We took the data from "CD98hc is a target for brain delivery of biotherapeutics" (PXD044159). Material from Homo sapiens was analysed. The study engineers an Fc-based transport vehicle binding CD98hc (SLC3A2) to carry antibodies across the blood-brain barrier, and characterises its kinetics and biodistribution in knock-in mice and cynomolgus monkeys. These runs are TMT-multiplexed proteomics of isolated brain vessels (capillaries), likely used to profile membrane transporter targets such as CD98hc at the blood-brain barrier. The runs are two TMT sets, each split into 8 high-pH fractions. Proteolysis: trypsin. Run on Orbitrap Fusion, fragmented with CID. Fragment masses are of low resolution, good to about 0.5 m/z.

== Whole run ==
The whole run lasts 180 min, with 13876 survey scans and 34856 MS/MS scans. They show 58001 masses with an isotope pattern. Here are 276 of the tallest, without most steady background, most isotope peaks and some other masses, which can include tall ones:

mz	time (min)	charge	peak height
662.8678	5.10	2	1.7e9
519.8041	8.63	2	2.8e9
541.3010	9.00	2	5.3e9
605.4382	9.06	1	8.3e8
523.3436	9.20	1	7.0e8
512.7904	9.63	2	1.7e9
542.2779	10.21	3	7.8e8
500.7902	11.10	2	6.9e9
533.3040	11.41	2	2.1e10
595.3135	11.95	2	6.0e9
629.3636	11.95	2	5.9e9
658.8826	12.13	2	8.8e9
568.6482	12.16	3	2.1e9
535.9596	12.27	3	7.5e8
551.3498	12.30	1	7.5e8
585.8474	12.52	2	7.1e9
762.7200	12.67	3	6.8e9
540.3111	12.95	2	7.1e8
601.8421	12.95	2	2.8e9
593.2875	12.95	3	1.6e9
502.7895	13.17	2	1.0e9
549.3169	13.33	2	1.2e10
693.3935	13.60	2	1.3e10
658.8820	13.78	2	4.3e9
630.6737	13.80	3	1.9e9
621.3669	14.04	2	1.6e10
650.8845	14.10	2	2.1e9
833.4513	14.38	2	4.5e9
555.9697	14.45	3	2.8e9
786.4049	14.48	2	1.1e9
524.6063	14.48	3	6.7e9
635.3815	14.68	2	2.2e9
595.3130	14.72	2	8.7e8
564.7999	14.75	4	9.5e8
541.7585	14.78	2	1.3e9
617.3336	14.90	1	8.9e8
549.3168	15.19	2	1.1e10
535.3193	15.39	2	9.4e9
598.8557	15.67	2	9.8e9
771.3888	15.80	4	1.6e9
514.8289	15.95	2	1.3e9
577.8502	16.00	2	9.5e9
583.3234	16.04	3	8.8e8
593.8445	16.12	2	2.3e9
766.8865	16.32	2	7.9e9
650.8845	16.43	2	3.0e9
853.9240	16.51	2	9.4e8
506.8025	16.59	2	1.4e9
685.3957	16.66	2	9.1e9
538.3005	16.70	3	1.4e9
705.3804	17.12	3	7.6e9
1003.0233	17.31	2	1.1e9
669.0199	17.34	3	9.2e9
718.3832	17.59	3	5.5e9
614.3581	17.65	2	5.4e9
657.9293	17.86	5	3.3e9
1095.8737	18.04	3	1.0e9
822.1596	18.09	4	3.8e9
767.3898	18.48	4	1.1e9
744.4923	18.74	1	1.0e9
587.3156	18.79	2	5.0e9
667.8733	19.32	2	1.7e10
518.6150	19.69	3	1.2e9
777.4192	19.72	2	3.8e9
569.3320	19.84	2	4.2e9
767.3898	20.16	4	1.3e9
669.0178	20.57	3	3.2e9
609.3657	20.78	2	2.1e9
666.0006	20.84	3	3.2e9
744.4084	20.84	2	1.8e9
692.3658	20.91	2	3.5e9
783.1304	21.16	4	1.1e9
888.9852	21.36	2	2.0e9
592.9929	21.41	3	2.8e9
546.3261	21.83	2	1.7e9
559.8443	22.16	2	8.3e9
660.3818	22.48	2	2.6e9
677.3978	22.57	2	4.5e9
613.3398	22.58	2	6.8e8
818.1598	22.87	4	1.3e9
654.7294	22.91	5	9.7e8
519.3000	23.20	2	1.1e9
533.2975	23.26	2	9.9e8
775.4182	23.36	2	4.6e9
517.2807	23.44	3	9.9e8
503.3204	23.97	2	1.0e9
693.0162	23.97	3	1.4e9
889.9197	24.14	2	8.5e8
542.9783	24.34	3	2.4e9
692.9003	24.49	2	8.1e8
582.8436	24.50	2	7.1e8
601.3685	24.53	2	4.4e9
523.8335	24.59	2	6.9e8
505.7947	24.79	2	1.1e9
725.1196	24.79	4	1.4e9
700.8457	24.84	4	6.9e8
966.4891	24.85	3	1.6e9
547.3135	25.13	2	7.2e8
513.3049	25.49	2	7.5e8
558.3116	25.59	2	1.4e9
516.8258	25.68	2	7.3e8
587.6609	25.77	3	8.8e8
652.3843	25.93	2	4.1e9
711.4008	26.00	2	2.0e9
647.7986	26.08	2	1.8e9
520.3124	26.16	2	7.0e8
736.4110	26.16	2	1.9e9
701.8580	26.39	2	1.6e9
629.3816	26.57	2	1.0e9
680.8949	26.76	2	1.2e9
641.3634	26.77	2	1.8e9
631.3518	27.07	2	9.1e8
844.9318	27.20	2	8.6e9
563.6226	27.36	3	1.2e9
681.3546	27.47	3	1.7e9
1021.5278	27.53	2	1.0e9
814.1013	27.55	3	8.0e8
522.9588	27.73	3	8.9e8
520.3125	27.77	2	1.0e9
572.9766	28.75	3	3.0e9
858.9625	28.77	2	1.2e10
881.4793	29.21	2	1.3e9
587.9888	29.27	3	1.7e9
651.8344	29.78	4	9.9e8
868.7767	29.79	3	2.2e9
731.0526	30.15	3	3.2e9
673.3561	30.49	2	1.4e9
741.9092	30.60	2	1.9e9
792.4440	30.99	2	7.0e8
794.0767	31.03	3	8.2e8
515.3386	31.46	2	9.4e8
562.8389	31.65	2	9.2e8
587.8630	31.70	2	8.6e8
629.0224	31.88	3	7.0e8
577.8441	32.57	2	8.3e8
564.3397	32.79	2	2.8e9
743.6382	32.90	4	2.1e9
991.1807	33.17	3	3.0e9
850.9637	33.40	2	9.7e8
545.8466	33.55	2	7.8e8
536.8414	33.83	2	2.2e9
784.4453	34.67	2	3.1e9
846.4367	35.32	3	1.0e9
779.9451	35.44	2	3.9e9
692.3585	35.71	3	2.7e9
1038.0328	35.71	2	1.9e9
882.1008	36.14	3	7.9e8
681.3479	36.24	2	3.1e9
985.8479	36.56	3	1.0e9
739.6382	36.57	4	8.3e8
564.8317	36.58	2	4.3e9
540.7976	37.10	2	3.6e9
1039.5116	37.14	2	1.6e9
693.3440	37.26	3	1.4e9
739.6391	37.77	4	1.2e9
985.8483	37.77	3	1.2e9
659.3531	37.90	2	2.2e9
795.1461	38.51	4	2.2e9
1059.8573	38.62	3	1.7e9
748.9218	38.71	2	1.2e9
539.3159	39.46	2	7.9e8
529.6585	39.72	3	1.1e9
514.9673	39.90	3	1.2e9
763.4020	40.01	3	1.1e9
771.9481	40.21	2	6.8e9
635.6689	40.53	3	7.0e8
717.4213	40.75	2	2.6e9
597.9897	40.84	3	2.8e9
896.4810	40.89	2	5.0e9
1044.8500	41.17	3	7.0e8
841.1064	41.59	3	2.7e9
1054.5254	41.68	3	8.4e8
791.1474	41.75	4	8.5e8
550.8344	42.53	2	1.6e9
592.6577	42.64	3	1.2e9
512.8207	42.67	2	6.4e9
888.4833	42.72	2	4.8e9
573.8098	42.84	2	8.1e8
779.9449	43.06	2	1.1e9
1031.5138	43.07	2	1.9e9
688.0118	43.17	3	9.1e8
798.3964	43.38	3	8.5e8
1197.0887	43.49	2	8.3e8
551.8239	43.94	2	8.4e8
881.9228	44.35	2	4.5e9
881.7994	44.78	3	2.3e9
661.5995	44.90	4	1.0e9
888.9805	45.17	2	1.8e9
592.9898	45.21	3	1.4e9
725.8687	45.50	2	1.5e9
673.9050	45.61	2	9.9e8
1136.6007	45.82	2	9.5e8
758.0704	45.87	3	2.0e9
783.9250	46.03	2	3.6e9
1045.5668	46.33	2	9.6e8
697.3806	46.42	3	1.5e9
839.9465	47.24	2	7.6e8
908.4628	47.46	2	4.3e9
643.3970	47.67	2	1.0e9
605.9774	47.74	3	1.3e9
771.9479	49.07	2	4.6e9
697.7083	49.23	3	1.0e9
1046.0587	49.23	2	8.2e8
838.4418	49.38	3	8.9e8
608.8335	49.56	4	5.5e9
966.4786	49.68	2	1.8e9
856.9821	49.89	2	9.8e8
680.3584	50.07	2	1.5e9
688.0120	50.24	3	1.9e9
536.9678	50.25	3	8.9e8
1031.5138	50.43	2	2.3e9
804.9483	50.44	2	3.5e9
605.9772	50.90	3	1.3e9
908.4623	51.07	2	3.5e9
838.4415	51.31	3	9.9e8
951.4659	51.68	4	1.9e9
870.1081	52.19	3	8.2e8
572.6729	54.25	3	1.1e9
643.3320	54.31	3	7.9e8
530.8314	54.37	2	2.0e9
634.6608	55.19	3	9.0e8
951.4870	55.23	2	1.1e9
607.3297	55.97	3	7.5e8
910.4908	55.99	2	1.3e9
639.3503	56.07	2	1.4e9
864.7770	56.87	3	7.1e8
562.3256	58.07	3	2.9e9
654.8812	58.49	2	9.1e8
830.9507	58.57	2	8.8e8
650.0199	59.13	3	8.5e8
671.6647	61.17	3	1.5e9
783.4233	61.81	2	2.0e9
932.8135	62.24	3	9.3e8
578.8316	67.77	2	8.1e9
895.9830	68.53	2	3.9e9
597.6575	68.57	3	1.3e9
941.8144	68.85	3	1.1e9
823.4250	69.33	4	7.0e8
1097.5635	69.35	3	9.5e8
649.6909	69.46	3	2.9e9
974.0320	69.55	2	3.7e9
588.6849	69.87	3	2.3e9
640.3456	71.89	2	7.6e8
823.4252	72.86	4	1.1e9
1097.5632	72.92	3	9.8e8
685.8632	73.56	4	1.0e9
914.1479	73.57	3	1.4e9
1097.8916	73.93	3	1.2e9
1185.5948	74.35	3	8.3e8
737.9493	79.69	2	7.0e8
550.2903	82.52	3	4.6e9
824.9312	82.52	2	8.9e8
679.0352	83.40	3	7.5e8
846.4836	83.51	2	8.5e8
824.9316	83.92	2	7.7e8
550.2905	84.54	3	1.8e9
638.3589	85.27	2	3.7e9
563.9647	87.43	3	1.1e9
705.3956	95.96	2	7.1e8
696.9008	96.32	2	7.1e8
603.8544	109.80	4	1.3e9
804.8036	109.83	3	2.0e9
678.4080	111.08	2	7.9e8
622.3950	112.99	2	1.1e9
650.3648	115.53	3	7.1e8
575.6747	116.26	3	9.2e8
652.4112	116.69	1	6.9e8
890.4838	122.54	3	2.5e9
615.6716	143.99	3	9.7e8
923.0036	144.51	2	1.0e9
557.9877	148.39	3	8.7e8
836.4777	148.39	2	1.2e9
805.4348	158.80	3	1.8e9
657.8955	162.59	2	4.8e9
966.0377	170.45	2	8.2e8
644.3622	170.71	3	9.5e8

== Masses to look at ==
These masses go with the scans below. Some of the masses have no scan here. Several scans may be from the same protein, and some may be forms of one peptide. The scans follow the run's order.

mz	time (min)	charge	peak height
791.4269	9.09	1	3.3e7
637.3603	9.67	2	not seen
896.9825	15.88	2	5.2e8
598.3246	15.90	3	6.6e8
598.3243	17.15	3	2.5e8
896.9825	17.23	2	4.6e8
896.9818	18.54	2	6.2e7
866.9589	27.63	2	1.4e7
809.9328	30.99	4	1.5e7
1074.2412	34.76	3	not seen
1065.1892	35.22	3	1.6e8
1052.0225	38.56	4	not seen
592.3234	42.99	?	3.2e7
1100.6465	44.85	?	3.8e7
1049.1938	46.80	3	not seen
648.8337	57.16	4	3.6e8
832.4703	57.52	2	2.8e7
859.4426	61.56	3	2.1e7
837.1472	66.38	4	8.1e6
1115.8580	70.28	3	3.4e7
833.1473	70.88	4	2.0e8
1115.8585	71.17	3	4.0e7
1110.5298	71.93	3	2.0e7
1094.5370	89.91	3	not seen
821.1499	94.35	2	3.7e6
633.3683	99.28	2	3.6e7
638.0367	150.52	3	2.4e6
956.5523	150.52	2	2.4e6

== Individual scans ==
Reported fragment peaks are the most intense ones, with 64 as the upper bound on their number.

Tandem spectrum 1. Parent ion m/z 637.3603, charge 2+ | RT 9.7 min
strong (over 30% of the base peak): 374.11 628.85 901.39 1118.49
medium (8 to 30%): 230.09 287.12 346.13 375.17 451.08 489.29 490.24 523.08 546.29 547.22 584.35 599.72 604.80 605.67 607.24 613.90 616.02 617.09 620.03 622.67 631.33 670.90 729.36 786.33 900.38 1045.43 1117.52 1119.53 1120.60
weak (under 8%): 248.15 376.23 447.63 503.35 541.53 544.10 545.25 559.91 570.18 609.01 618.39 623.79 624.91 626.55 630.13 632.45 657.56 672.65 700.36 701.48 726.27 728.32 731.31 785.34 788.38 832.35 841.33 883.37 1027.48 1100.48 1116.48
Likeliest peptide: [+229.1629]-GSP[+15.9949]GP[+15.9949]AGP[+15.9949]K[+229.1629]
Certainty: leaning, 75%
Close rivals: other, doubtful, 25%
Interpreted peaks: 376.23 (y1) | 489.29 (y2) | 546.29 (y3) | 900.38 (y7) | 287.12 (b1) | 374.11 (b2) | 544.10 (b4) | 728.32 (b6) | 785.34 (b7) | 883.37 (y7-NH3) | 346.13 (a2) | 700.36 (a6) | 490.24 (y2 13C)

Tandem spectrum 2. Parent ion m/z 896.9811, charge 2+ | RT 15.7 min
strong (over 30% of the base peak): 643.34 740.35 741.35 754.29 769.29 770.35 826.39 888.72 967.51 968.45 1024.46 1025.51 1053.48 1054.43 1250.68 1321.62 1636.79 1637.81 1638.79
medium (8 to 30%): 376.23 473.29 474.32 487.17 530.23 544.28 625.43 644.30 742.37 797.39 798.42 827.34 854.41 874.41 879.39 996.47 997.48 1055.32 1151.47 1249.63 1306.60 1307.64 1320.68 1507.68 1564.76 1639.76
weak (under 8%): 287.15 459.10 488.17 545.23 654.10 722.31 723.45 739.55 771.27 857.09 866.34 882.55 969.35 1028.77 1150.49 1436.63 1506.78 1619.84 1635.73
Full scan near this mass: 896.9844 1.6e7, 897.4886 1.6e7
Likeliest peptide: [+229.1629]-GP[+15.9949]SGPQGP[+15.9949]GGPP[+15.9949]GPK[+229.1629]
Certainty: leaning, 75%
Close rivals: other, doubtful, 25%
Interpreted peaks: 376.23 (y1) | 473.29 (y2) | 530.23 (y3) | 643.34 (y4) | 740.35 (y5) | 797.39 (y6) | 854.41 (y7) | 967.51 (y8) | 1024.46 (y9) | 1249.63 (y11) | 625.43 (y11^2) | 1306.60 (y12) | 654.10 (y12^2) | 1506.78 (y14) | 754.29 (y14^2) | 287.15 (b1) | 487.17 (b3) | 544.28 (b4) | 769.29 (b6) | 826.39 (b7) | 996.47 (b9) | 1053.48 (b10) | 1150.49 (b11) | 1320.68 (b13) | 722.31 (y5-H2O) | 723.45 (y5-NH3) | 459.10 (a3) | 888.72 (p-NH3^2) | 474.32 (y2 13C) | 488.17 (b3 13C) | 545.23 (b4 13C) | 827.34 (b7 13C)

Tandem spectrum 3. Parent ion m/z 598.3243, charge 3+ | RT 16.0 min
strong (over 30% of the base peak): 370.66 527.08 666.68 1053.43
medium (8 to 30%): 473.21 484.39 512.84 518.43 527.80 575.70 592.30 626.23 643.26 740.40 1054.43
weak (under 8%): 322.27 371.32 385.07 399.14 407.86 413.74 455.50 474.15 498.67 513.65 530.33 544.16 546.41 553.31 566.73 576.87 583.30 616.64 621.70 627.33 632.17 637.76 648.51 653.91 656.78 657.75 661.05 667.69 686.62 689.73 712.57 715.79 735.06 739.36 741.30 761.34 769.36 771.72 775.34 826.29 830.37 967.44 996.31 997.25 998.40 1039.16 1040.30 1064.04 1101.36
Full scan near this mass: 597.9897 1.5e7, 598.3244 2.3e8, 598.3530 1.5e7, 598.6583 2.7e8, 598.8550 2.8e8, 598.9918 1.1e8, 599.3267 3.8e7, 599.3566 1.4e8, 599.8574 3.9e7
Likeliest peptide: [+229.1629]-GP[+15.9949]SGPQGP[+15.9949]GGPP[+15.9949]GPK[+229.1629]
Certainty: leaning, 65%
Close rivals: other, doubtful, 35%
Interpreted peaks: 473.21 (y2) | 530.33 (y3) | 643.26 (y4) | 322.27 (y4^2) | 740.40 (y5) | 370.66 (y5^2) | 399.14 (y6^2) | 967.44 (y8) | 484.39 (y8^2) | 512.84 (y9^2) | 769.36 (b6) | 826.29 (b7) | 413.74 (b7^2) | 996.31 (b9) | 498.67 (b9^2) | 1053.43 (b10) | 527.08 (b10^2) | 575.70 (b11^2) | 626.23 (y4-NH3) | 518.43 (b10-H2O^2) | 566.73 (b11-H2O^2) | 592.30 (p-H2O^3) | 474.15 (y2 13C) | 627.33 (y4-NH3 13C) | 997.25 (b9 13C) | 1054.43 (b10 13C)

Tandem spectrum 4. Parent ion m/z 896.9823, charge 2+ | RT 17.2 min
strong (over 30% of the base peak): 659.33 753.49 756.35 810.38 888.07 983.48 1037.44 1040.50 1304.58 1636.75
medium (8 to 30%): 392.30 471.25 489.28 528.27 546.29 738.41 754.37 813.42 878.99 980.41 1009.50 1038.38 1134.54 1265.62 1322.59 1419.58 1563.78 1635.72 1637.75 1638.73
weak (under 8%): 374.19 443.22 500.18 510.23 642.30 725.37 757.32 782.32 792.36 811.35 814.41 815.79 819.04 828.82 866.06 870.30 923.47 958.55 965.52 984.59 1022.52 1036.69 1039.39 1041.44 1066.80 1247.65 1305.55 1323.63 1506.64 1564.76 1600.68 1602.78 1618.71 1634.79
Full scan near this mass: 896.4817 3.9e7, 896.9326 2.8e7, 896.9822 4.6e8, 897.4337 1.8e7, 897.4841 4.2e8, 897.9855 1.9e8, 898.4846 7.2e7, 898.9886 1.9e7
Likeliest peptide: [+229.1629]-GPSGPQGP[+15.9949]GGPP[+15.9949]GP[+15.9949]K[+229.1629]
Certainty: fairly confident, 90%
Close rivals: none close
Interpreted peaks: 489.28 (y2) | 546.29 (y3) | 659.33 (y4) | 756.35 (y5) | 813.42 (y6) | 870.30 (y7) | 983.48 (y8) | 1040.50 (y9) | 1265.62 (y11) | 1322.59 (y12) | 1506.64 (y14) | 471.25 (b3) | 528.27 (b4) | 753.49 (b6) | 810.38 (b7) | 923.47 (b8) | 980.41 (b9) | 1037.44 (b10) | 1134.54 (b11) | 1304.58 (b13) | 642.30 (y4-NH3) | 738.41 (y5-H2O) | 965.52 (y8-H2O) | 1022.52 (y9-H2O) | 510.23 (b4-H2O) | 792.36 (b7-H2O) | 443.22 (a3) | 500.18 (a4) | 725.37 (a6) | 782.32 (a7) | 1009.50 (a10) | 888.07 (p-H2O^2) | 754.37 (b6 13C) | 757.32 (y5 13C) | 811.35 (b7 13C) | 814.41 (y6 13C) | 984.59 (y8 13C) | 1038.38 (b10 13C) | 1041.44 (y9 13C) | 1323.63 (y12 13C)

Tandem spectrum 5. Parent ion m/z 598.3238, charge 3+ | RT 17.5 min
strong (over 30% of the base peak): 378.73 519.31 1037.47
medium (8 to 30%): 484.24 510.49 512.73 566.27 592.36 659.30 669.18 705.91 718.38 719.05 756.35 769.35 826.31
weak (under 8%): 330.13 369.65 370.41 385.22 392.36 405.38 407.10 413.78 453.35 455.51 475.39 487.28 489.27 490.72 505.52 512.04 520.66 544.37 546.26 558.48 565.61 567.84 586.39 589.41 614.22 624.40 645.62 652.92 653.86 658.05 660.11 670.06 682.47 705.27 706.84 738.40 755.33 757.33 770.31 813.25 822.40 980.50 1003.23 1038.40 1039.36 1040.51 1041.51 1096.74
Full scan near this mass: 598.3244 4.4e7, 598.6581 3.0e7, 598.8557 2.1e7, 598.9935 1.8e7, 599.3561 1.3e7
The same neutral mass as scan 4, at another charge and at about the same time. A modification may sit on another residue here, which would move the fragments between the two sites. The peaks in common include that scan's b9, b10, y2, y3, y4 and y5.
Likeliest peptide: [+229.1629]-GP[+15.9949]SGPQGPGGPP[+15.9949]GP[+15.9949]K[+229.1629]
Certainty: tentative, 60%
Close rivals: [+229.1629]-GPSGP[+15.9949]QGPGGPP[+15.9949]GP[+15.9949]K[+229.1629], doubtful, 5%; other, doubtful, 35%
Interpreted peaks for the first candidate: 489.27 (y2) | 546.26 (y3) | 659.30 (y4) | 756.35 (y5) | 378.73 (y5^2) | 407.10 (y6^2) | 484.24 (y8^2) | 512.73 (y9^2) | 769.35 (b6) | 826.31 (b7) | 413.78 (b7^2) | 980.50 (b9) | 490.72 (b9^2) | 1037.47 (b10) | 519.31 (b10^2) | 652.92 (b13^2) | 738.40 (y5-H2O) | 510.49 (b10-H2O^2) | 592.36 (p-H2O^3) | 660.11 (y4 13C) | 757.33 (y5 13C) | 770.31 (b6 13C) | 1038.40 (b10 13C)

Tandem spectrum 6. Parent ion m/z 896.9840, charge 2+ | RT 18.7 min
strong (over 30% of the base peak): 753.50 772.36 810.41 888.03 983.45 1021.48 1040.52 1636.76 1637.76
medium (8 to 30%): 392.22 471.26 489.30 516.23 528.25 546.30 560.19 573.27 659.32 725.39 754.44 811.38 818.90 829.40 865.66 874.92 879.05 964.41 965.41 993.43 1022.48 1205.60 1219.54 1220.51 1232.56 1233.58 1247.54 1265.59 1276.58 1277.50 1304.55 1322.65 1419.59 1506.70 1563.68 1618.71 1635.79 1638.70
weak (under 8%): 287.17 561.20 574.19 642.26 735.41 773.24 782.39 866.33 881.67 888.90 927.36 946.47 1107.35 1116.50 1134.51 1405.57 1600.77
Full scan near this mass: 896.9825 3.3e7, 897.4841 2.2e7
Same precursor as scan 4, but 2 min later. A modification may sit on another residue here, which would move the fragments between the two sites. The peaks in common include that scan's y2, y3, y4, y8, y9, y11, y12 and y14.
Likeliest peptide: [+229.1629]-GPSGPQGPGGP[+15.9949]P[+15.9949]GP[+15.9949]K[+229.1629]
Certainty: fairly confident, 90%
Close rivals: none close
Interpreted peaks: 489.30 (y2) | 546.30 (y3) | 659.32 (y4) | 772.36 (y5) | 829.40 (y6) | 983.45 (y8) | 1040.52 (y9) | 1265.59 (y11) | 1322.65 (y12) | 1506.70 (y14) | 287.17 (b1) | 471.26 (b3) | 528.25 (b4) | 753.50 (b6) | 810.41 (b7) | 964.41 (b9) | 1021.48 (b10) | 1134.51 (b11) | 1247.54 (b12) | 1304.55 (b13) | 642.26 (y4-NH3) | 735.41 (b6-H2O) | 946.47 (b9-H2O) | 1116.50 (b11-H2O) | 725.39 (a6) | 782.39 (a7) | 1219.54 (a12) | 1276.58 (a13) | 888.03 (p-H2O^2) | 754.44 (b6 13C) | 773.24 (y5 13C) | 965.41 (b9 13C) | 1022.48 (b10 13C)

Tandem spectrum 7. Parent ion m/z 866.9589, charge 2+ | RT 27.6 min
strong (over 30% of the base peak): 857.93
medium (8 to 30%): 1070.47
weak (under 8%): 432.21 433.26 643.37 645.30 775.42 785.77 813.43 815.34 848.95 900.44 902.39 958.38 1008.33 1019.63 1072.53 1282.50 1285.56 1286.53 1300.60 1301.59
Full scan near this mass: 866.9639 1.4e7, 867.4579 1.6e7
Likeliest peptide: [+229.1629]-GLTGSP[+15.9949]GSP[+15.9949]GP[+15.9949]DGK[+229.1629]
Certainty: tentative, 40%
Close rivals: other, tentative, 60%
Interpreted peaks: 433.26 (y2) | 645.30 (b5) | 902.39 (b8) | 1072.53 (b10) | 1300.60 (b12) | 900.44 (y7-H2O) | 1070.47 (y9-H2O) | 1282.50 (b12-H2O) | 857.93 (p-H2O^2) | 1301.59 (b12 13C)

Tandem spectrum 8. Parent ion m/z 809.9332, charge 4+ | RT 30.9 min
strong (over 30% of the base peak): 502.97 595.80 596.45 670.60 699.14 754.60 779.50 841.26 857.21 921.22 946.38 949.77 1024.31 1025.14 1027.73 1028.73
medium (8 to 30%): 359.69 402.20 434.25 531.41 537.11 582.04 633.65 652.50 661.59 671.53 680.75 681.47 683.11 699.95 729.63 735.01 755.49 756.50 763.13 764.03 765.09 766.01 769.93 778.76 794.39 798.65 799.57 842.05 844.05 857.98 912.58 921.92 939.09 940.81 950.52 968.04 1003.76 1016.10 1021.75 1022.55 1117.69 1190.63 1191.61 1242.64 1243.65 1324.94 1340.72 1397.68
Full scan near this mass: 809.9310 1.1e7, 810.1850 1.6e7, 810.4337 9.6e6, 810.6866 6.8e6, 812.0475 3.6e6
Likeliest peptide: unassigned

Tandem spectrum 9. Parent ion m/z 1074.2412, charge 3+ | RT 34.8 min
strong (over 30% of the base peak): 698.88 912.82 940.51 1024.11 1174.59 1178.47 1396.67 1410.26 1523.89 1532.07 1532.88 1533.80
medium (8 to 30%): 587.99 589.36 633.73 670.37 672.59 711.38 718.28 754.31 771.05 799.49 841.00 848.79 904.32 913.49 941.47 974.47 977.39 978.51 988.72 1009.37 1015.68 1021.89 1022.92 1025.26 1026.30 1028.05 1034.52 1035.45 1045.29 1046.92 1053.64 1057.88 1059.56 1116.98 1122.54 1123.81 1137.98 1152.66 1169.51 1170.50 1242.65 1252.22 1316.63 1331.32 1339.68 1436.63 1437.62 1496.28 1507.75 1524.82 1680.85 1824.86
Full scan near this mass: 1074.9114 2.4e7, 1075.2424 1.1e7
Likeliest peptide: [+229.1629]-GDTGAK[+229.1629]GEP[+15.9949]GPVGVQGPP[+15.9949]GPAGEEGK[+229.1629]R
Certainty: leaning, 65%
Close rivals: other, doubtful, 35%
Interpreted peaks: 589.36 (y3) | 718.28 (y4) | 1242.65 (y10) | 1339.68 (y11) | 670.37 (y11^2) | 1396.67 (y12) | 698.88 (y12^2) | 1680.85 (y15) | 841.00 (y15^2) | 1024.11 (y19^2) | 1116.98 (y21^2) | 1331.32 (y23^2) | 1410.26 (y25^2) | 940.51 (y25^3) | 1174.59 (b8) | 587.99 (b8^2) | 771.05 (b12^2) | 799.49 (b13^2) | 848.79 (b14^2) | 1824.86 (b15) | 912.82 (b15^2) | 1123.81 (b20^2) | 1252.22 (b23^2) | 1316.63 (b24^2) | 1523.89 (b26^2) | 1507.75 (y13-NH3)

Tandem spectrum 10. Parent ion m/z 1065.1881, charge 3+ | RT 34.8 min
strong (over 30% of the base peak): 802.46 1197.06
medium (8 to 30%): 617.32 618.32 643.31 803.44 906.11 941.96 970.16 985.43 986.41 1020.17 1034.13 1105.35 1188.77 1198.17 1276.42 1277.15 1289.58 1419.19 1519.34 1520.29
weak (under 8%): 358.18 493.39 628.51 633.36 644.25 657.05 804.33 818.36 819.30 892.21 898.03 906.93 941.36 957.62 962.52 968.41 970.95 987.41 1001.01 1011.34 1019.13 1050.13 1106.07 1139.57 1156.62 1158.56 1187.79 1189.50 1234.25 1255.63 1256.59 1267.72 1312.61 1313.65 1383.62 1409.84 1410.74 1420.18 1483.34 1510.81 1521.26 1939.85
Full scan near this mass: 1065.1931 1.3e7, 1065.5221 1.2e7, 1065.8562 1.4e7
Likeliest peptide: [+229.1629]-GAP[+15.9949]GDRGEP[+15.9949]GP[+15.9949]P[+15.9949]GPAGFAGPP[+15.9949]GADGQP[+15.9949]GAK[+229.1629]
Certainty: doubtful, 30%
Close rivals: [+229.1629]-GAP[+15.9949]GDRGEP[+15.9949]GPP[+15.9949]GP[+15.9949]AGFAGPP[+15.9949]GADGQP[+15.9949]GAK[+229.1629], doubtful, 5%; other, leaning, 65%
Interpreted peaks for the first candidate: 617.32 (y4) | 802.46 (y6) | 1158.56 (y10) | 1255.63 (y11) | 628.51 (y11^2) | 1312.61 (y12) | 1383.62 (y13) | 1020.17 (y20^2) | 1105.35 (y22^2) | 1276.42 (y25^2) | 643.31 (b5) | 985.43 (b8) | 493.39 (b8^2) | 906.11 (b17^2) | 941.36 (b18^2) | 970.16 (b19^2) | 1289.58 (b26^2) | 898.03 (y18-H2O^2) | 968.41 (b8-NH3) | 618.32 (y4 13C) | 644.25 (b5 13C) | 803.44 (y6 13C) | 986.41 (b8 13C) | 1256.59 (y11 13C) | 1313.65 (y12 13C)

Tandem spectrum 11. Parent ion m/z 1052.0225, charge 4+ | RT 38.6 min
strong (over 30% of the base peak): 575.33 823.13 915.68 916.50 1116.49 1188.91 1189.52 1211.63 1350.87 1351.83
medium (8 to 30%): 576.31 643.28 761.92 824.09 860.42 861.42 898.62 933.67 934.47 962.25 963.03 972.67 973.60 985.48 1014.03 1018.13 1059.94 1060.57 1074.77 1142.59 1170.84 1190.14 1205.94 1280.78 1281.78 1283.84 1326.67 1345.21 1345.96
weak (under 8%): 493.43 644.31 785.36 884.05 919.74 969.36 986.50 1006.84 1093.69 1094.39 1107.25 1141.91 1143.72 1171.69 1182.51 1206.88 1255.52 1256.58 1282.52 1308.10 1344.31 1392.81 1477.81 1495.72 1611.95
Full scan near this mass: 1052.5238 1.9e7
Likeliest peptide: [+229.1629]-GAP[+15.9949]GDRGEP[+15.9949]GPP[+15.9949]GPAGFAGPP[+15.9949]GADGQP[+15.9949]GAK[+229.1629]GEP[+15.9949]GDAGAK[+229.1629]
Certainty: doubtful, 30%
Close rivals: other, leaning, 70%
Interpreted peaks: 575.33 (y4) | 860.42 (y7) | 823.13 (y13^2) | 915.68 (y15^2) | 1093.69 (y19^2) | 1141.91 (y20^2) | 761.92 (y20^3) | 1170.84 (y21^2) | 1205.94 (y22^2) | 1308.10 (y24^2) | 643.28 (b5) | 985.48 (b8) | 493.43 (b8^2) | 933.67 (b18^2) | 962.25 (b19^2) | 1188.91 (b24^2) | 576.31 (y4 13C) | 644.31 (b5 13C) | 861.42 (y7 13C) | 986.50 (b8 13C)

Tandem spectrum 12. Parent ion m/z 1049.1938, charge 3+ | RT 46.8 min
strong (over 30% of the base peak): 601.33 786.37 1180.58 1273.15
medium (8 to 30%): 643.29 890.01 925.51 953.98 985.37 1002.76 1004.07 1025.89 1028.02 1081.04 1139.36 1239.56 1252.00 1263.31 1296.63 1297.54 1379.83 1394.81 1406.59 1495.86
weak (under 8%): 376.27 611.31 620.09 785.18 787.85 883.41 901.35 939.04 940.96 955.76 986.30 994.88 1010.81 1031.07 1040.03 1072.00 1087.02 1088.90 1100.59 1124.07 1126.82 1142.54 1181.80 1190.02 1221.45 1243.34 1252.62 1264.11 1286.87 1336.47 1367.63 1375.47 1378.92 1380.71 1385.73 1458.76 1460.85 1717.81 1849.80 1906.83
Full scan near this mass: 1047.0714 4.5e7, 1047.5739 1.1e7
Likeliest peptide: [+229.1629]-GAP[+15.9949]GDRGEPGPP[+15.9949]GPAGFAGPP[+15.9949]GADGQPGAK[+229.1629]
Certainty: tentative, 55%
Close rivals: [+229.1629]-GAP[+15.9949]GDRGEP[+15.9949]GPPGPAGFAGPP[+15.9949]GADGQPGAK[+229.1629], doubtful, 10%; other, doubtful, 35%
Interpreted peaks for the first candidate: 376.27 (y1) | 601.33 (y4) | 786.37 (y6) | 901.35 (y7) | 1142.54 (y10) | 1239.56 (y11) | 1296.63 (y12) | 1367.63 (y13) | 1004.07 (y20^2) | 1081.04 (y22^2) | 1252.00 (y25^2) | 1394.81 (y28^2) | 643.29 (b5) | 985.37 (b8) | 1139.36 (b10) | 1406.59 (b13) | 787.85 (b15^2) | 1849.80 (b18) | 925.51 (b18^2) | 1906.83 (b19) | 1002.76 (b20^2) | 1180.58 (b24^2) | 1273.15 (b26^2) | 883.41 (y7-H2O) | 994.88 (y20-H2O^2) | 1072.00 (y22-H2O^2) | 890.01 (b17^2 or y18-H2O^2) | 953.98 (b19^2 or y29^3) | 986.30 (b8 13C)

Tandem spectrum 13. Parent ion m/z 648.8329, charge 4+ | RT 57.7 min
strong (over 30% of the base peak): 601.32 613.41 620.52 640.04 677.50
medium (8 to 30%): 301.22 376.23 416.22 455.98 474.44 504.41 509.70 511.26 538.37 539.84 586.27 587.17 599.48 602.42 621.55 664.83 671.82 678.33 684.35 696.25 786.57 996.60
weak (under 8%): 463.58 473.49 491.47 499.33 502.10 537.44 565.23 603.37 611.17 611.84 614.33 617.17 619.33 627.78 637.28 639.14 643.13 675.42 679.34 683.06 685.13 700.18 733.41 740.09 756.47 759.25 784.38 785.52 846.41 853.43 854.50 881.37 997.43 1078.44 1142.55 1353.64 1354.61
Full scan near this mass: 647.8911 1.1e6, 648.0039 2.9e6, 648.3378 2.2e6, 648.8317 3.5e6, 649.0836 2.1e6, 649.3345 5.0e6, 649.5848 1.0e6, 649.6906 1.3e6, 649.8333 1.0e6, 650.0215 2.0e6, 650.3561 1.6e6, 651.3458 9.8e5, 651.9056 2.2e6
Likeliest peptide: [+229.1629]-GEP[+15.9949]GPP[+15.9949]GPAGFAGPP[+15.9949]GADGQPGAK[+229.1629]
Certainty: doubtful, 35%
Close rivals: other, leaning, 65%
Interpreted peaks: 376.23 (y1) | 504.41 (y3) | 601.32 (y4) | 301.22 (y4^2) | 1142.55 (y10) | 620.52 (y11^2) | 684.35 (y13^2) | 416.22 (b2) | 586.27 (b4) | 853.43 (b7) | 1078.44 (b10) | 539.84 (b10^2) | 613.41 (b11^2) | 1353.64 (b13) | 677.50 (b13^2) | 846.41 (b17^2) | 996.60 (b20^2) | 675.42 (y13-H2O^2) | 511.26 (b3-H2O) | 640.04 (b12-H2O^2 or y12-H2O^2) | 786.57 (y15^2 or y6) | 602.42 (y4 13C) | 1354.61 (b13 13C)

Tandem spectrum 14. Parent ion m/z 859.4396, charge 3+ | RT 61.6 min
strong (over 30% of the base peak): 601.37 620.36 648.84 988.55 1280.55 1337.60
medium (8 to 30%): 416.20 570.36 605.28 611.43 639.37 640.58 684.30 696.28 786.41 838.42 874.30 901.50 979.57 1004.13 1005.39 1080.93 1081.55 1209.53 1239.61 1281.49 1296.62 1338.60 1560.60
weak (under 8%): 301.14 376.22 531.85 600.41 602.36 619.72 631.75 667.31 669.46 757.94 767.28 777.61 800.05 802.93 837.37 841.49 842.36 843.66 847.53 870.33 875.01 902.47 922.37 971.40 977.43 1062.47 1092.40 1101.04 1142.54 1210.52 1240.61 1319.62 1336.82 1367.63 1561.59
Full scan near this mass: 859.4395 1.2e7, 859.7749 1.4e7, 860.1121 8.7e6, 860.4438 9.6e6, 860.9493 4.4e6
Likeliest peptide: [+229.1629]-GEPGPP[+15.9949]GPAGFAGPP[+15.9949]GADGQPGAK[+229.1629]
Certainty: leaning, 70%
Close rivals: other, doubtful, 30%
Interpreted peaks: 376.22 (y1) | 601.37 (y4) | 301.14 (y4^2) | 786.41 (y6) | 901.50 (y7) | 1142.54 (y10) | 1239.61 (y11) | 620.36 (y11^2) | 1296.62 (y12) | 648.84 (y12^2) | 1367.63 (y13) | 684.30 (y13^2) | 757.94 (y14^2) | 870.33 (y17^2) | 1004.13 (y20^2) | 1080.93 (y22^2) | 416.20 (b2) | 570.36 (b4) | 667.31 (b5) | 837.37 (b7) | 1005.39 (b9) | 1062.47 (b10) | 1209.53 (b11) | 605.28 (b11^2) | 1280.55 (b12) | 1337.60 (b13) | 669.46 (b13^2) | 802.93 (b16^2) | 838.42 (b17^2) | 988.55 (b20^2) | 1101.04 (b23^2) | 631.75 (b12-H2O^2) | 1319.62 (b13-H2O) | 979.57 (b20-H2O^2) | 639.37 (a5) | 602.36 (y4 13C) | 902.47 (y7 13C) | 1210.52 (b11 13C) | 1240.61 (y11 13C) | 1281.49 (b12 13C) | 1338.60 (b13 13C)

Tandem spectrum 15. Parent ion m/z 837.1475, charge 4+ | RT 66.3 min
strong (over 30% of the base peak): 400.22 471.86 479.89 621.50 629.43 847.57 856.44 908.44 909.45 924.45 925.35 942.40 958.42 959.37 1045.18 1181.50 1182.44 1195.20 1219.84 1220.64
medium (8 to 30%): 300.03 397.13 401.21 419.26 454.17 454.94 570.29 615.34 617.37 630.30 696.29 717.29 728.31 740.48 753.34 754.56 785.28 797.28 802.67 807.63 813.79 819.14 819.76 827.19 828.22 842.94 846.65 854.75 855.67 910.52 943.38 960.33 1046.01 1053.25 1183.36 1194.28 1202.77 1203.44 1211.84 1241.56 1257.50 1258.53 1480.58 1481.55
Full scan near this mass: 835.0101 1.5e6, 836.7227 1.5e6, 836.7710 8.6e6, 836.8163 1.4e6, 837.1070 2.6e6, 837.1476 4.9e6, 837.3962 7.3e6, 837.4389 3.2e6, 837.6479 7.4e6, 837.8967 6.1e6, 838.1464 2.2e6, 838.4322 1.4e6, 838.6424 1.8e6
Likeliest peptide: [+229.1629]-GLP[+15.9949]GPP[+15.9949]GAP[+15.9949]GPQGFQGP[+15.9949]P[+15.9949]GEPGEP[+15.9949]GASGPM[+15.9949]GPR
Certainty: doubtful, 15%
Close rivals: [+229.1629]-GLP[+15.9949]GP[+15.9949]PGAP[+15.9949]GPQGFQGPP[+15.9949]GEP[+15.9949]GEP[+15.9949]GASGPM[+15.9949]GPR, doubtful, 15%; other, leaning, 70%
Interpreted peaks for the first candidate: 630.30 (y6) | 717.29 (y7) | 958.42 (y10) | 479.89 (y10^2) | 1241.56 (y13) | 621.50 (y13^2) | 1219.84 (y25^2) | 400.22 (b2) | 570.29 (b4) | 908.44 (b8) | 1053.25 (b20^2) | 401.21 (b2 13C) | 909.45 (b8 13C) | 959.37 (y10 13C)

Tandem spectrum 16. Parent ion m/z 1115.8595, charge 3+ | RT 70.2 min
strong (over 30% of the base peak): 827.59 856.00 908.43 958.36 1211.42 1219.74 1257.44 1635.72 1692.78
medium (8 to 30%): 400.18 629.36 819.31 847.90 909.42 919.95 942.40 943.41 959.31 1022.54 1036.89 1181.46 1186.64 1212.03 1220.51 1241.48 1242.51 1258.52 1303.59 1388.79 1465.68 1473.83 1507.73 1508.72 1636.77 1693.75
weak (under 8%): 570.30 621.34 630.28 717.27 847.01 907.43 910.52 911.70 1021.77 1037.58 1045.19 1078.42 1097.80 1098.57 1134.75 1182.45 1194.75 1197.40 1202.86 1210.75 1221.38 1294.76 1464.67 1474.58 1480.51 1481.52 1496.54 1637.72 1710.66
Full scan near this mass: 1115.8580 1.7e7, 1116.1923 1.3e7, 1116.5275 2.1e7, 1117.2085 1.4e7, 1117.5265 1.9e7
Likeliest peptide: [+229.1629]-GLP[+15.9949]GPP[+15.9949]GAP[+15.9949]GPQGFQGPP[+15.9949]GEP[+15.9949]GEP[+15.9949]GASGPM[+15.9949]GPR
Certainty: doubtful, 35%
Close rivals: other, leaning, 65%
Interpreted peaks: 717.27 (y7) | 958.36 (y10) | 1257.44 (y13) | 629.36 (y13^2) | 827.59 (y17^2) | 1710.66 (y18) | 856.00 (y18^2) | 919.95 (y19^2) | 1021.77 (y21^2) | 1219.74 (y25^2) | 1388.79 (y29^2) | 1473.83 (y31^2) | 400.18 (b2) | 570.30 (b4) | 908.43 (b8) | 1078.42 (b10) | 1303.59 (b12) | 1507.73 (b14) | 1635.72 (b15) | 1692.78 (b16) | 1045.19 (b20^2) | 1194.75 (b23^2) | 1464.67 (y31-H2O^2) | 819.31 (b7-H2O or y17-NH3^2) | 909.42 (b8 13C) | 959.31 (y10 13C) | 1258.52 (y13 13C) | 1508.72 (b14 13C) | 1636.77 (b15 13C) | 1693.75 (b16 13C)

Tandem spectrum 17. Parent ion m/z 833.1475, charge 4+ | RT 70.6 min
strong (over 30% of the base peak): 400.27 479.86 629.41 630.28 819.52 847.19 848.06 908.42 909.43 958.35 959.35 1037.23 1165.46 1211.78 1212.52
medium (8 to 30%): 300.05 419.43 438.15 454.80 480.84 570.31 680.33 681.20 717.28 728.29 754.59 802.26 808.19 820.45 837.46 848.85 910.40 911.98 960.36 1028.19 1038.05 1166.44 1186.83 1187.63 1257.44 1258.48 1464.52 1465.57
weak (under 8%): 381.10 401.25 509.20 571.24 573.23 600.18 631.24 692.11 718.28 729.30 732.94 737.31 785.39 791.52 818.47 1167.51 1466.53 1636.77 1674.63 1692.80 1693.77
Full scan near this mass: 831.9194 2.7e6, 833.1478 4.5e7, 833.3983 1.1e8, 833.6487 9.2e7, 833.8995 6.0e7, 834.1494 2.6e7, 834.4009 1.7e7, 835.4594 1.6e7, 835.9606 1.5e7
Likeliest peptide: [+229.1629]-GLP[+15.9949]GPP[+15.9949]GAP[+15.9949]GPQGFQGPPGEP[+15.9949]GEP[+15.9949]GASGPM[+15.9949]GPR
Certainty: doubtful, 20%
Close rivals: [+229.1629]-GLP[+15.9949]GPP[+15.9949]GAP[+15.9949]GPQGFQGPPGEP[+15.9949]GEP[+15.9949]GASGP[+15.9949]MGPR, doubtful, 10%; [+229.1629]-GLP[+15.9949]GPP[+15.9949]GAP[+15.9949]GPQGFQGPPGEP[+15.9949]GEP[+15.9949]GASGPMGP[+15.9949]R, doubtful, 10%; other, tentative, 60%
Interpreted peaks for the first candidate: 573.23 (y5) | 630.28 (y6) | 717.28 (y7) | 958.35 (y10) | 479.86 (y10^2) | 1257.44 (y13) | 629.41 (y13^2) | 819.52 (y17^2) | 911.98 (y19^2) | 1211.78 (y25^2) | 1465.57 (y31^2) | 400.27 (b2) | 570.31 (b4) | 837.46 (b7) | 419.43 (b7^2) | 908.42 (b8) | 454.80 (b8^2) | 754.59 (b14^2) | 818.47 (b15^2) | 1692.80 (b16) | 847.19 (b16^2) | 1037.23 (b20^2) | 1186.83 (b23^2) | 1028.19 (b20-H2O^2) | 401.25 (b2 13C) | 571.24 (b4 13C) | 631.24 (y6 13C) | 718.28 (y7 13C) | 909.43 (b8 13C) | 959.35 (y10 13C) | 1258.48 (y13 13C) | 1693.77 (b16 13C)

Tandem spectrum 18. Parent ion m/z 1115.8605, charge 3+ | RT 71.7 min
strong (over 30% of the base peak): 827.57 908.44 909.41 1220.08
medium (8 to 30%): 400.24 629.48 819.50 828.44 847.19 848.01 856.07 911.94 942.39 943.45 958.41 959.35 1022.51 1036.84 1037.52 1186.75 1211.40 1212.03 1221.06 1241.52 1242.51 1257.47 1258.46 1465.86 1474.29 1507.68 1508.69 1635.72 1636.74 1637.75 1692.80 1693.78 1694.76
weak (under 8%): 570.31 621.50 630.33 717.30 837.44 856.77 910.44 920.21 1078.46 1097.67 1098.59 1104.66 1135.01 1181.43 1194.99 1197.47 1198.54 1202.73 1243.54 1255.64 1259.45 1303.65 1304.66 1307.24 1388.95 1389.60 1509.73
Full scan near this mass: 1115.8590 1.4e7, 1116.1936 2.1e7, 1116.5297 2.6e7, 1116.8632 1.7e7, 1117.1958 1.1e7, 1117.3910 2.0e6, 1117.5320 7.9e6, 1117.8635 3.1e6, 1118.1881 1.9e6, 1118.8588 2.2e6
Likeliest peptide: [+229.1629]-GLP[+15.9949]GPP[+15.9949]GAP[+15.9949]GPQGFQGPP[+15.9949]GEP[+15.9949]GEP[+15.9949]GASGPM[+15.9949]GPR
Certainty: doubtful, 30%
Close rivals: other, leaning, 70%
Interpreted peaks: 717.30 (y7) | 958.41 (y10) | 1257.47 (y13) | 629.48 (y13^2) | 827.57 (y17^2) | 856.07 (y18^2) | 400.24 (b2) | 570.31 (b4) | 837.44 (b7) | 908.44 (b8) | 1078.46 (b10) | 1303.65 (b12) | 1507.68 (b14) | 1635.72 (b15) | 1692.80 (b16) | 1194.99 (b23^2) | 819.50 (b7-H2O) | 909.41 (b8 13C) | 959.35 (y10 13C) | 1258.46 (y13 13C) | 1304.66 (b12 13C) | 1693.78 (b16 13C)

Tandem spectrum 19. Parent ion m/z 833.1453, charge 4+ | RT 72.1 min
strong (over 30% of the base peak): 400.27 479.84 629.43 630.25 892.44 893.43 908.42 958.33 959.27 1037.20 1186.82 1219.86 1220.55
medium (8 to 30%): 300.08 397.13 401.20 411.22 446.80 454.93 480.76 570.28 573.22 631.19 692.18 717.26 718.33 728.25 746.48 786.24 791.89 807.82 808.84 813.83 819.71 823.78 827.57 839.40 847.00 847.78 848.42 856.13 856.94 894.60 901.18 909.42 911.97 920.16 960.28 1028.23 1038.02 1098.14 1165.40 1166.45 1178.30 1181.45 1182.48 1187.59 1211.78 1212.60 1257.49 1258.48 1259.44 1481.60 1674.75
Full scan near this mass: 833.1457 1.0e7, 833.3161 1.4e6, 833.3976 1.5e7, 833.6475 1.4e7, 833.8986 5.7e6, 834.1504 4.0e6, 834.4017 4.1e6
Likeliest peptide: [+229.1629]-GLP[+15.9949]GPP[+15.9949]GAP[+15.9949]GPQGFQGPPGEP[+15.9949]GEP[+15.9949]GASGP[+15.9949]MGPR
Certainty: doubtful, 25%
Close rivals: [+229.1629]-GLP[+15.9949]GPP[+15.9949]GAPGPQGFQGPP[+15.9949]GEP[+15.9949]GEP[+15.9949]GASGP[+15.9949]MGPR, doubtful, 5%; other, leaning, 70%
Interpreted peaks for the first candidate: 573.22 (y5) | 630.25 (y6) | 717.26 (y7) | 958.33 (y10) | 479.84 (y10^2) | 1257.49 (y13) | 629.43 (y13^2) | 819.71 (y17^2) | 911.97 (y19^2) | 1211.78 (y25^2) | 400.27 (b2) | 570.28 (b4) | 908.42 (b8) | 847.00 (b16^2) | 1037.20 (b20^2) | 1186.82 (b23^2) | 1674.75 (b16-H2O) | 401.20 (b2 13C) | 631.19 (y6 13C) | 718.33 (y7 13C) | 909.42 (b8 13C) | 959.27 (y10 13C) | 1258.48 (y13 13C)

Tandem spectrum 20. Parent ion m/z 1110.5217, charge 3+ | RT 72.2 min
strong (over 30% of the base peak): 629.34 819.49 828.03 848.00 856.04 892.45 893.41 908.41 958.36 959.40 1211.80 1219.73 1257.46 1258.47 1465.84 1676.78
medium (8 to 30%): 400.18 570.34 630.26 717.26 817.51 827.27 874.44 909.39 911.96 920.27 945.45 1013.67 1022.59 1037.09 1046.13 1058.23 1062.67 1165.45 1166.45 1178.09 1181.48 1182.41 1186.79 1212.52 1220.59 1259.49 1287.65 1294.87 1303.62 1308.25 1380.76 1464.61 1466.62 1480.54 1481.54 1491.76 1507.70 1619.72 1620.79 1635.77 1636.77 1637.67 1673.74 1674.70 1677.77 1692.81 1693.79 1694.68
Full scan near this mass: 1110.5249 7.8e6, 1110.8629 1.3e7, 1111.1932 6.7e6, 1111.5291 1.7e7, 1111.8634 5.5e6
Likeliest peptide: [+229.1629]-GLP[+15.9949]GPP[+15.9949]GAP[+15.9949]GPQGFQGPPGEP[+15.9949]GEP[+15.9949]GASGP[+15.9949]MGPR
Certainty: doubtful, 15%
Close rivals: [+229.1629]-GLP[+15.9949]GPPGAP[+15.9949]GP[+15.9949]QGFQGPPGEP[+15.9949]GEP[+15.9949]GASGP[+15.9949]MGPR, doubtful, 5%; [+229.1629]-GLP[+15.9949]GPP[+15.9949]GAPGP[+15.9949]QGFQGPPGEP[+15.9949]GEP[+15.9949]GASGPM[+15.9949]GPR, doubtful, 5%; other, leaning, 75%
Interpreted peaks for the first candidate: 630.26 (y6) | 717.26 (y7) | 958.36 (y10) | 1257.46 (y13) | 629.34 (y13^2) | 819.49 (y17^2) | 848.00 (y18^2) | 911.96 (y19^2) | 1211.80 (y25^2) | 1380.76 (y29^2) | 1465.84 (y31^2) | 400.18 (b2) | 570.34 (b4) | 908.41 (b8) | 1303.62 (b12) | 1507.70 (b14) | 1635.77 (b15) | 1692.81 (b16) | 1037.09 (b20^2) | 1186.79 (b23^2) | 827.27 (y9-H2O) | 909.39 (b8 13C) | 959.40 (y10 13C) | 1258.47 (y13 13C) | 1636.77 (b15 13C) | 1693.79 (b16 13C)

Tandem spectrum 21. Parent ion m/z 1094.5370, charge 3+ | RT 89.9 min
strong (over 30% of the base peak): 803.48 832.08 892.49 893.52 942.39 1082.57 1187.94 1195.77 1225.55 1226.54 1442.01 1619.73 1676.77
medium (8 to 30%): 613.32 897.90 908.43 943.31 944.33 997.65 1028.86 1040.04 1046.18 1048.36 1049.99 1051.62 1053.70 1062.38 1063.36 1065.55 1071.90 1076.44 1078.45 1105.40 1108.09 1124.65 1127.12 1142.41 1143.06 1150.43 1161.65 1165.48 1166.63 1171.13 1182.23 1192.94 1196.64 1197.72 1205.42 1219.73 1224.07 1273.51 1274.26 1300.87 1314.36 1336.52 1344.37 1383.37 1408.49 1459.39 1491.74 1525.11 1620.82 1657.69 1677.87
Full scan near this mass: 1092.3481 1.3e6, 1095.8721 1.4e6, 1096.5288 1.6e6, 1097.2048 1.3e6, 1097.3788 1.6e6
Likeliest peptide: [+229.1629]-GLP[+15.9949]GPPGAP[+15.9949]GPQGFQGPPGEPGEPGASGPM[+15.9949]GPR
Certainty: doubtful, 25%
Close rivals: [+229.1629]-GLP[+15.9949]GPP[+15.9949]GAPGPQGFQGPPGEPGEPGASGPM[+15.9949]GPR, doubtful, 5%; other, leaning, 70%
Interpreted peaks for the first candidate: 942.39 (y10) | 1225.55 (y13) | 803.48 (y17^2) | 832.08 (y18^2) | 1195.77 (y25^2) | 1442.01 (y31^2) | 892.49 (b8) | 1491.74 (b14) | 1619.73 (b15) | 1676.77 (b16) | 1336.52 (y14-H2O) | 1161.65 (b23-H2O^2) | 1274.26 (b26-H2O^2) | 613.32 (y13^2 or y6-NH3) | 893.52 (b8 13C) | 943.31 (y10 13C) | 1226.54 (y13 13C) | 1620.82 (b15 13C) | 1677.87 (b16 13C)

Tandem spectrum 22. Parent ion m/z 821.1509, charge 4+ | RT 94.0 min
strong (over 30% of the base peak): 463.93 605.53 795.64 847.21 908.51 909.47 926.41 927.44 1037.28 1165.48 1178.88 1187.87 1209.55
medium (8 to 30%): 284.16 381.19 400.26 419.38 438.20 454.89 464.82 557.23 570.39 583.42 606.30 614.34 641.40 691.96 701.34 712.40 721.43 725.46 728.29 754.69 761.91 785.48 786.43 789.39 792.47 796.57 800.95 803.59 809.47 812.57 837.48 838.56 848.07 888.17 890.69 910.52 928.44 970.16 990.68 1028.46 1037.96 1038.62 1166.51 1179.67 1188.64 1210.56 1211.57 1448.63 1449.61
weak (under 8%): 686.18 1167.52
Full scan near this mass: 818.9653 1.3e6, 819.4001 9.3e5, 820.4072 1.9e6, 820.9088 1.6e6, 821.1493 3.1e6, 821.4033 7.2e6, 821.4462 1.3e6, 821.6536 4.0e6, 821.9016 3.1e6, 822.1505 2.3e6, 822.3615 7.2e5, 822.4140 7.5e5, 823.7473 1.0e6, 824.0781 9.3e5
Likeliest peptide: [+229.1629]-GLP[+15.9949]GPP[+15.9949]GAP[+15.9949]GPQGFQGPPGEPGEPGASGPMGPR
Certainty: doubtful, 35%
Close rivals: other, leaning, 65%
Interpreted peaks: 557.23 (y5) | 614.34 (y6) | 701.34 (y7) | 926.41 (y10) | 463.93 (y10^2) | 1209.55 (y13) | 605.53 (y13^2) | 795.64 (y17^2) | 888.17 (y19^2) | 1187.87 (y25^2) | 400.26 (b2) | 570.39 (b4) | 837.48 (b7) | 419.38 (b7^2) | 908.51 (b8) | 847.21 (b16^2) | 1037.28 (b20^2) | 1178.88 (b23^2) | 809.47 (a7) | 909.47 (b8 13C) | 927.44 (y10 13C) | 1210.56 (y13 13C)

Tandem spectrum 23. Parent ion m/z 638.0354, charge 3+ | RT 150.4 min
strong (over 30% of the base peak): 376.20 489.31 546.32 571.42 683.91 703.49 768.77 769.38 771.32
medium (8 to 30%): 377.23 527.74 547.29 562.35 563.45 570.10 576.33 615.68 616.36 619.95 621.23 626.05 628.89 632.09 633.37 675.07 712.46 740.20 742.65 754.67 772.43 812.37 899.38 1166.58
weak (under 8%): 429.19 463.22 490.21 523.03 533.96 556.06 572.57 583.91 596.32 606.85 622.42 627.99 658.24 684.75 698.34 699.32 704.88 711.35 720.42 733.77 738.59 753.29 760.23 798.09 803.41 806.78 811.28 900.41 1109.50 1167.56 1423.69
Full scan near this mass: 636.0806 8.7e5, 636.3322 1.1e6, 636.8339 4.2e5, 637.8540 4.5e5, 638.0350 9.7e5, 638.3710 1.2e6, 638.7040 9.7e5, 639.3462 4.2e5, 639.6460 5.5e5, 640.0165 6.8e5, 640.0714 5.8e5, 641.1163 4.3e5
Likeliest peptide: SVLEGGDIPLQGLSGLK[+229.1629]
Certainty: confident, 99%
Close rivals: none close
Interpreted peaks: 376.20 (y1) | 489.31 (y2) | 546.32 (y3) | 633.37 (y4) | 803.41 (y6) | 523.03 (y8^2) | 571.42 (y9^2) | 627.99 (y10^2) | 742.65 (y13^2) | 429.19 (b4) | 658.24 (b7) | 771.32 (b8) | 1109.50 (b11) | 1166.58 (b12) | 583.91 (b12^2) | 683.91 (b14^2) | 1423.69 (b15) | 712.46 (b15^2) | 768.77 (b16^2) | 616.36 (y4-NH3) | 562.35 (y9-H2O^2) | 704.88 (y12-H2O^2) | 798.09 (y14-H2O^2) | 753.29 (b8-H2O) | 675.07 (b14-H2O^2) | 703.49 (b15-H2O^2) | 632.09 (p-H2O^3) | 377.23 (y1 13C) | 490.21 (y2 13C) | 547.29 (y3 13C) | 772.43 (b8 13C) | 1167.56 (b12 13C)

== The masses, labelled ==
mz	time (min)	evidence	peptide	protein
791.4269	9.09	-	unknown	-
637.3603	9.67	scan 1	[+229.1629]-GSP[+15.9949]GP[+15.9949]AGP[+15.9949]K[+229.1629] (uncertain)	COL1A1, if the peptide is right
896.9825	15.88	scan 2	[+229.1629]-GP[+15.9949]SGPQGP[+15.9949]GGPP[+15.9949]GPK[+229.1629] (uncertain)	COL1A1, if the peptide is right
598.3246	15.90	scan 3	[+229.1629]-GP[+15.9949]SGPQGP[+15.9949]GGPP[+15.9949]GPK[+229.1629] (uncertain)	COL1A1, if the peptide is right
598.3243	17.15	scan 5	[+229.1629]-GP[+15.9949]SGPQGPGGPP[+15.9949]GP[+15.9949]K[+229.1629] (uncertain)	COL1A1, if the peptide is right
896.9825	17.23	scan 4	[+229.1629]-GPSGPQGP[+15.9949]GGPP[+15.9949]GP[+15.9949]K[+229.1629]	COL1A1
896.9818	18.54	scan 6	[+229.1629]-GPSGPQGPGGP[+15.9949]P[+15.9949]GP[+15.9949]K[+229.1629]	COL1A1
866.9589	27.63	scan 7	[+229.1629]-GLTGSP[+15.9949]GSP[+15.9949]GP[+15.9949]DGK[+229.1629] (only a guess)	COL1A1, if the peptide is right
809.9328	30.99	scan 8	unknown	-
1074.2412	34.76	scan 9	[+229.1629]-GDTGAK[+229.1629]GEP[+15.9949]GPVGVQGPP[+15.9949]GPAGEEGK[+229.1629]R (uncertain)	COL1A1, if the peptide is right
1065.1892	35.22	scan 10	[+229.1629]-GAP[+15.9949]GDRGEP[+15.9949]GP[+15.9949]P[+15.9949]GPAGFAGPP[+15.9949]GADGQP[+15.9949]GAK[+229.1629] (only a guess)	COL1A1, if the peptide is right
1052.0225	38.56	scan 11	[+229.1629]-GAP[+15.9949]GDRGEP[+15.9949]GPP[+15.9949]GPAGFAGPP[+15.9949]GADGQP[+15.9949]GAK[+229.1629]GEP[+15.9949]GDAGAK[+229.1629] (only a guess)	COL1A1, if the peptide is right
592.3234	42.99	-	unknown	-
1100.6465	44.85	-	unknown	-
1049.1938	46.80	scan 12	[+229.1629]-GAP[+15.9949]GDRGEPGPP[+15.9949]GPAGFAGPP[+15.9949]GADGQPGAK[+229.1629] (uncertain)	COL1A1, if the peptide is right
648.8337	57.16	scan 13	[+229.1629]-GEP[+15.9949]GPP[+15.9949]GPAGFAGPP[+15.9949]GADGQPGAK[+229.1629] (only a guess)	COL1A1, if the peptide is right
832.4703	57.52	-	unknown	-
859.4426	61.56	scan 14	[+229.1629]-GEPGPP[+15.9949]GPAGFAGPP[+15.9949]GADGQPGAK[+229.1629] (uncertain)	COL1A1, if the peptide is right
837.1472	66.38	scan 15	[+229.1629]-GLP[+15.9949]GPP[+15.9949]GAP[+15.9949]GPQGFQGP[+15.9949]P[+15.9949]GEPGEP[+15.9949]GASGPM[+15.9949]GPR (only a guess)	COL1A1, if the peptide is right
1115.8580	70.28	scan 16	[+229.1629]-GLP[+15.9949]GPP[+15.9949]GAP[+15.9949]GPQGFQGPP[+15.9949]GEP[+15.9949]GEP[+15.9949]GASGPM[+15.9949]GPR (only a guess)	COL1A1, if the peptide is right
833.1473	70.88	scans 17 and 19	[+229.1629]-GLP[+15.9949]GPP[+15.9949]GAP[+15.9949]GPQGFQGPPGEP[+15.9949]GEP[+15.9949]GASGP[+15.9949]MGPR (only a guess)	COL1A1, if the peptide is right
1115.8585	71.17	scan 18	[+229.1629]-GLP[+15.9949]GPP[+15.9949]GAP[+15.9949]GPQGFQGPP[+15.9949]GEP[+15.9949]GEP[+15.9949]GASGPM[+15.9949]GPR (only a guess)	COL1A1, if the peptide is right
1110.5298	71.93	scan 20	[+229.1629]-GLP[+15.9949]GPP[+15.9949]GAP[+15.9949]GPQGFQGPPGEP[+15.9949]GEP[+15.9949]GASGP[+15.9949]MGPR (only a guess)	COL1A1, if the peptide is right
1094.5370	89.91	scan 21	[+229.1629]-GLP[+15.9949]GPPGAP[+15.9949]GPQGFQGPPGEPGEPGASGPM[+15.9949]GPR (only a guess)	COL1A1, if the peptide is right
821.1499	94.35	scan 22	[+229.1629]-GLP[+15.9949]GPP[+15.9949]GAP[+15.9949]GPQGFQGPPGEPGEPGASGPMGPR (only a guess)	COL1A1, if the peptide is right
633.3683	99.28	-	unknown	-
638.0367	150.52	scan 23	SVLEGGDIPLQGLSGLK[+229.1629]	SORBS1
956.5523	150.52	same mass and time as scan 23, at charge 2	SVLEGGDIPLQGLSGLK[+229.1629]	SORBS1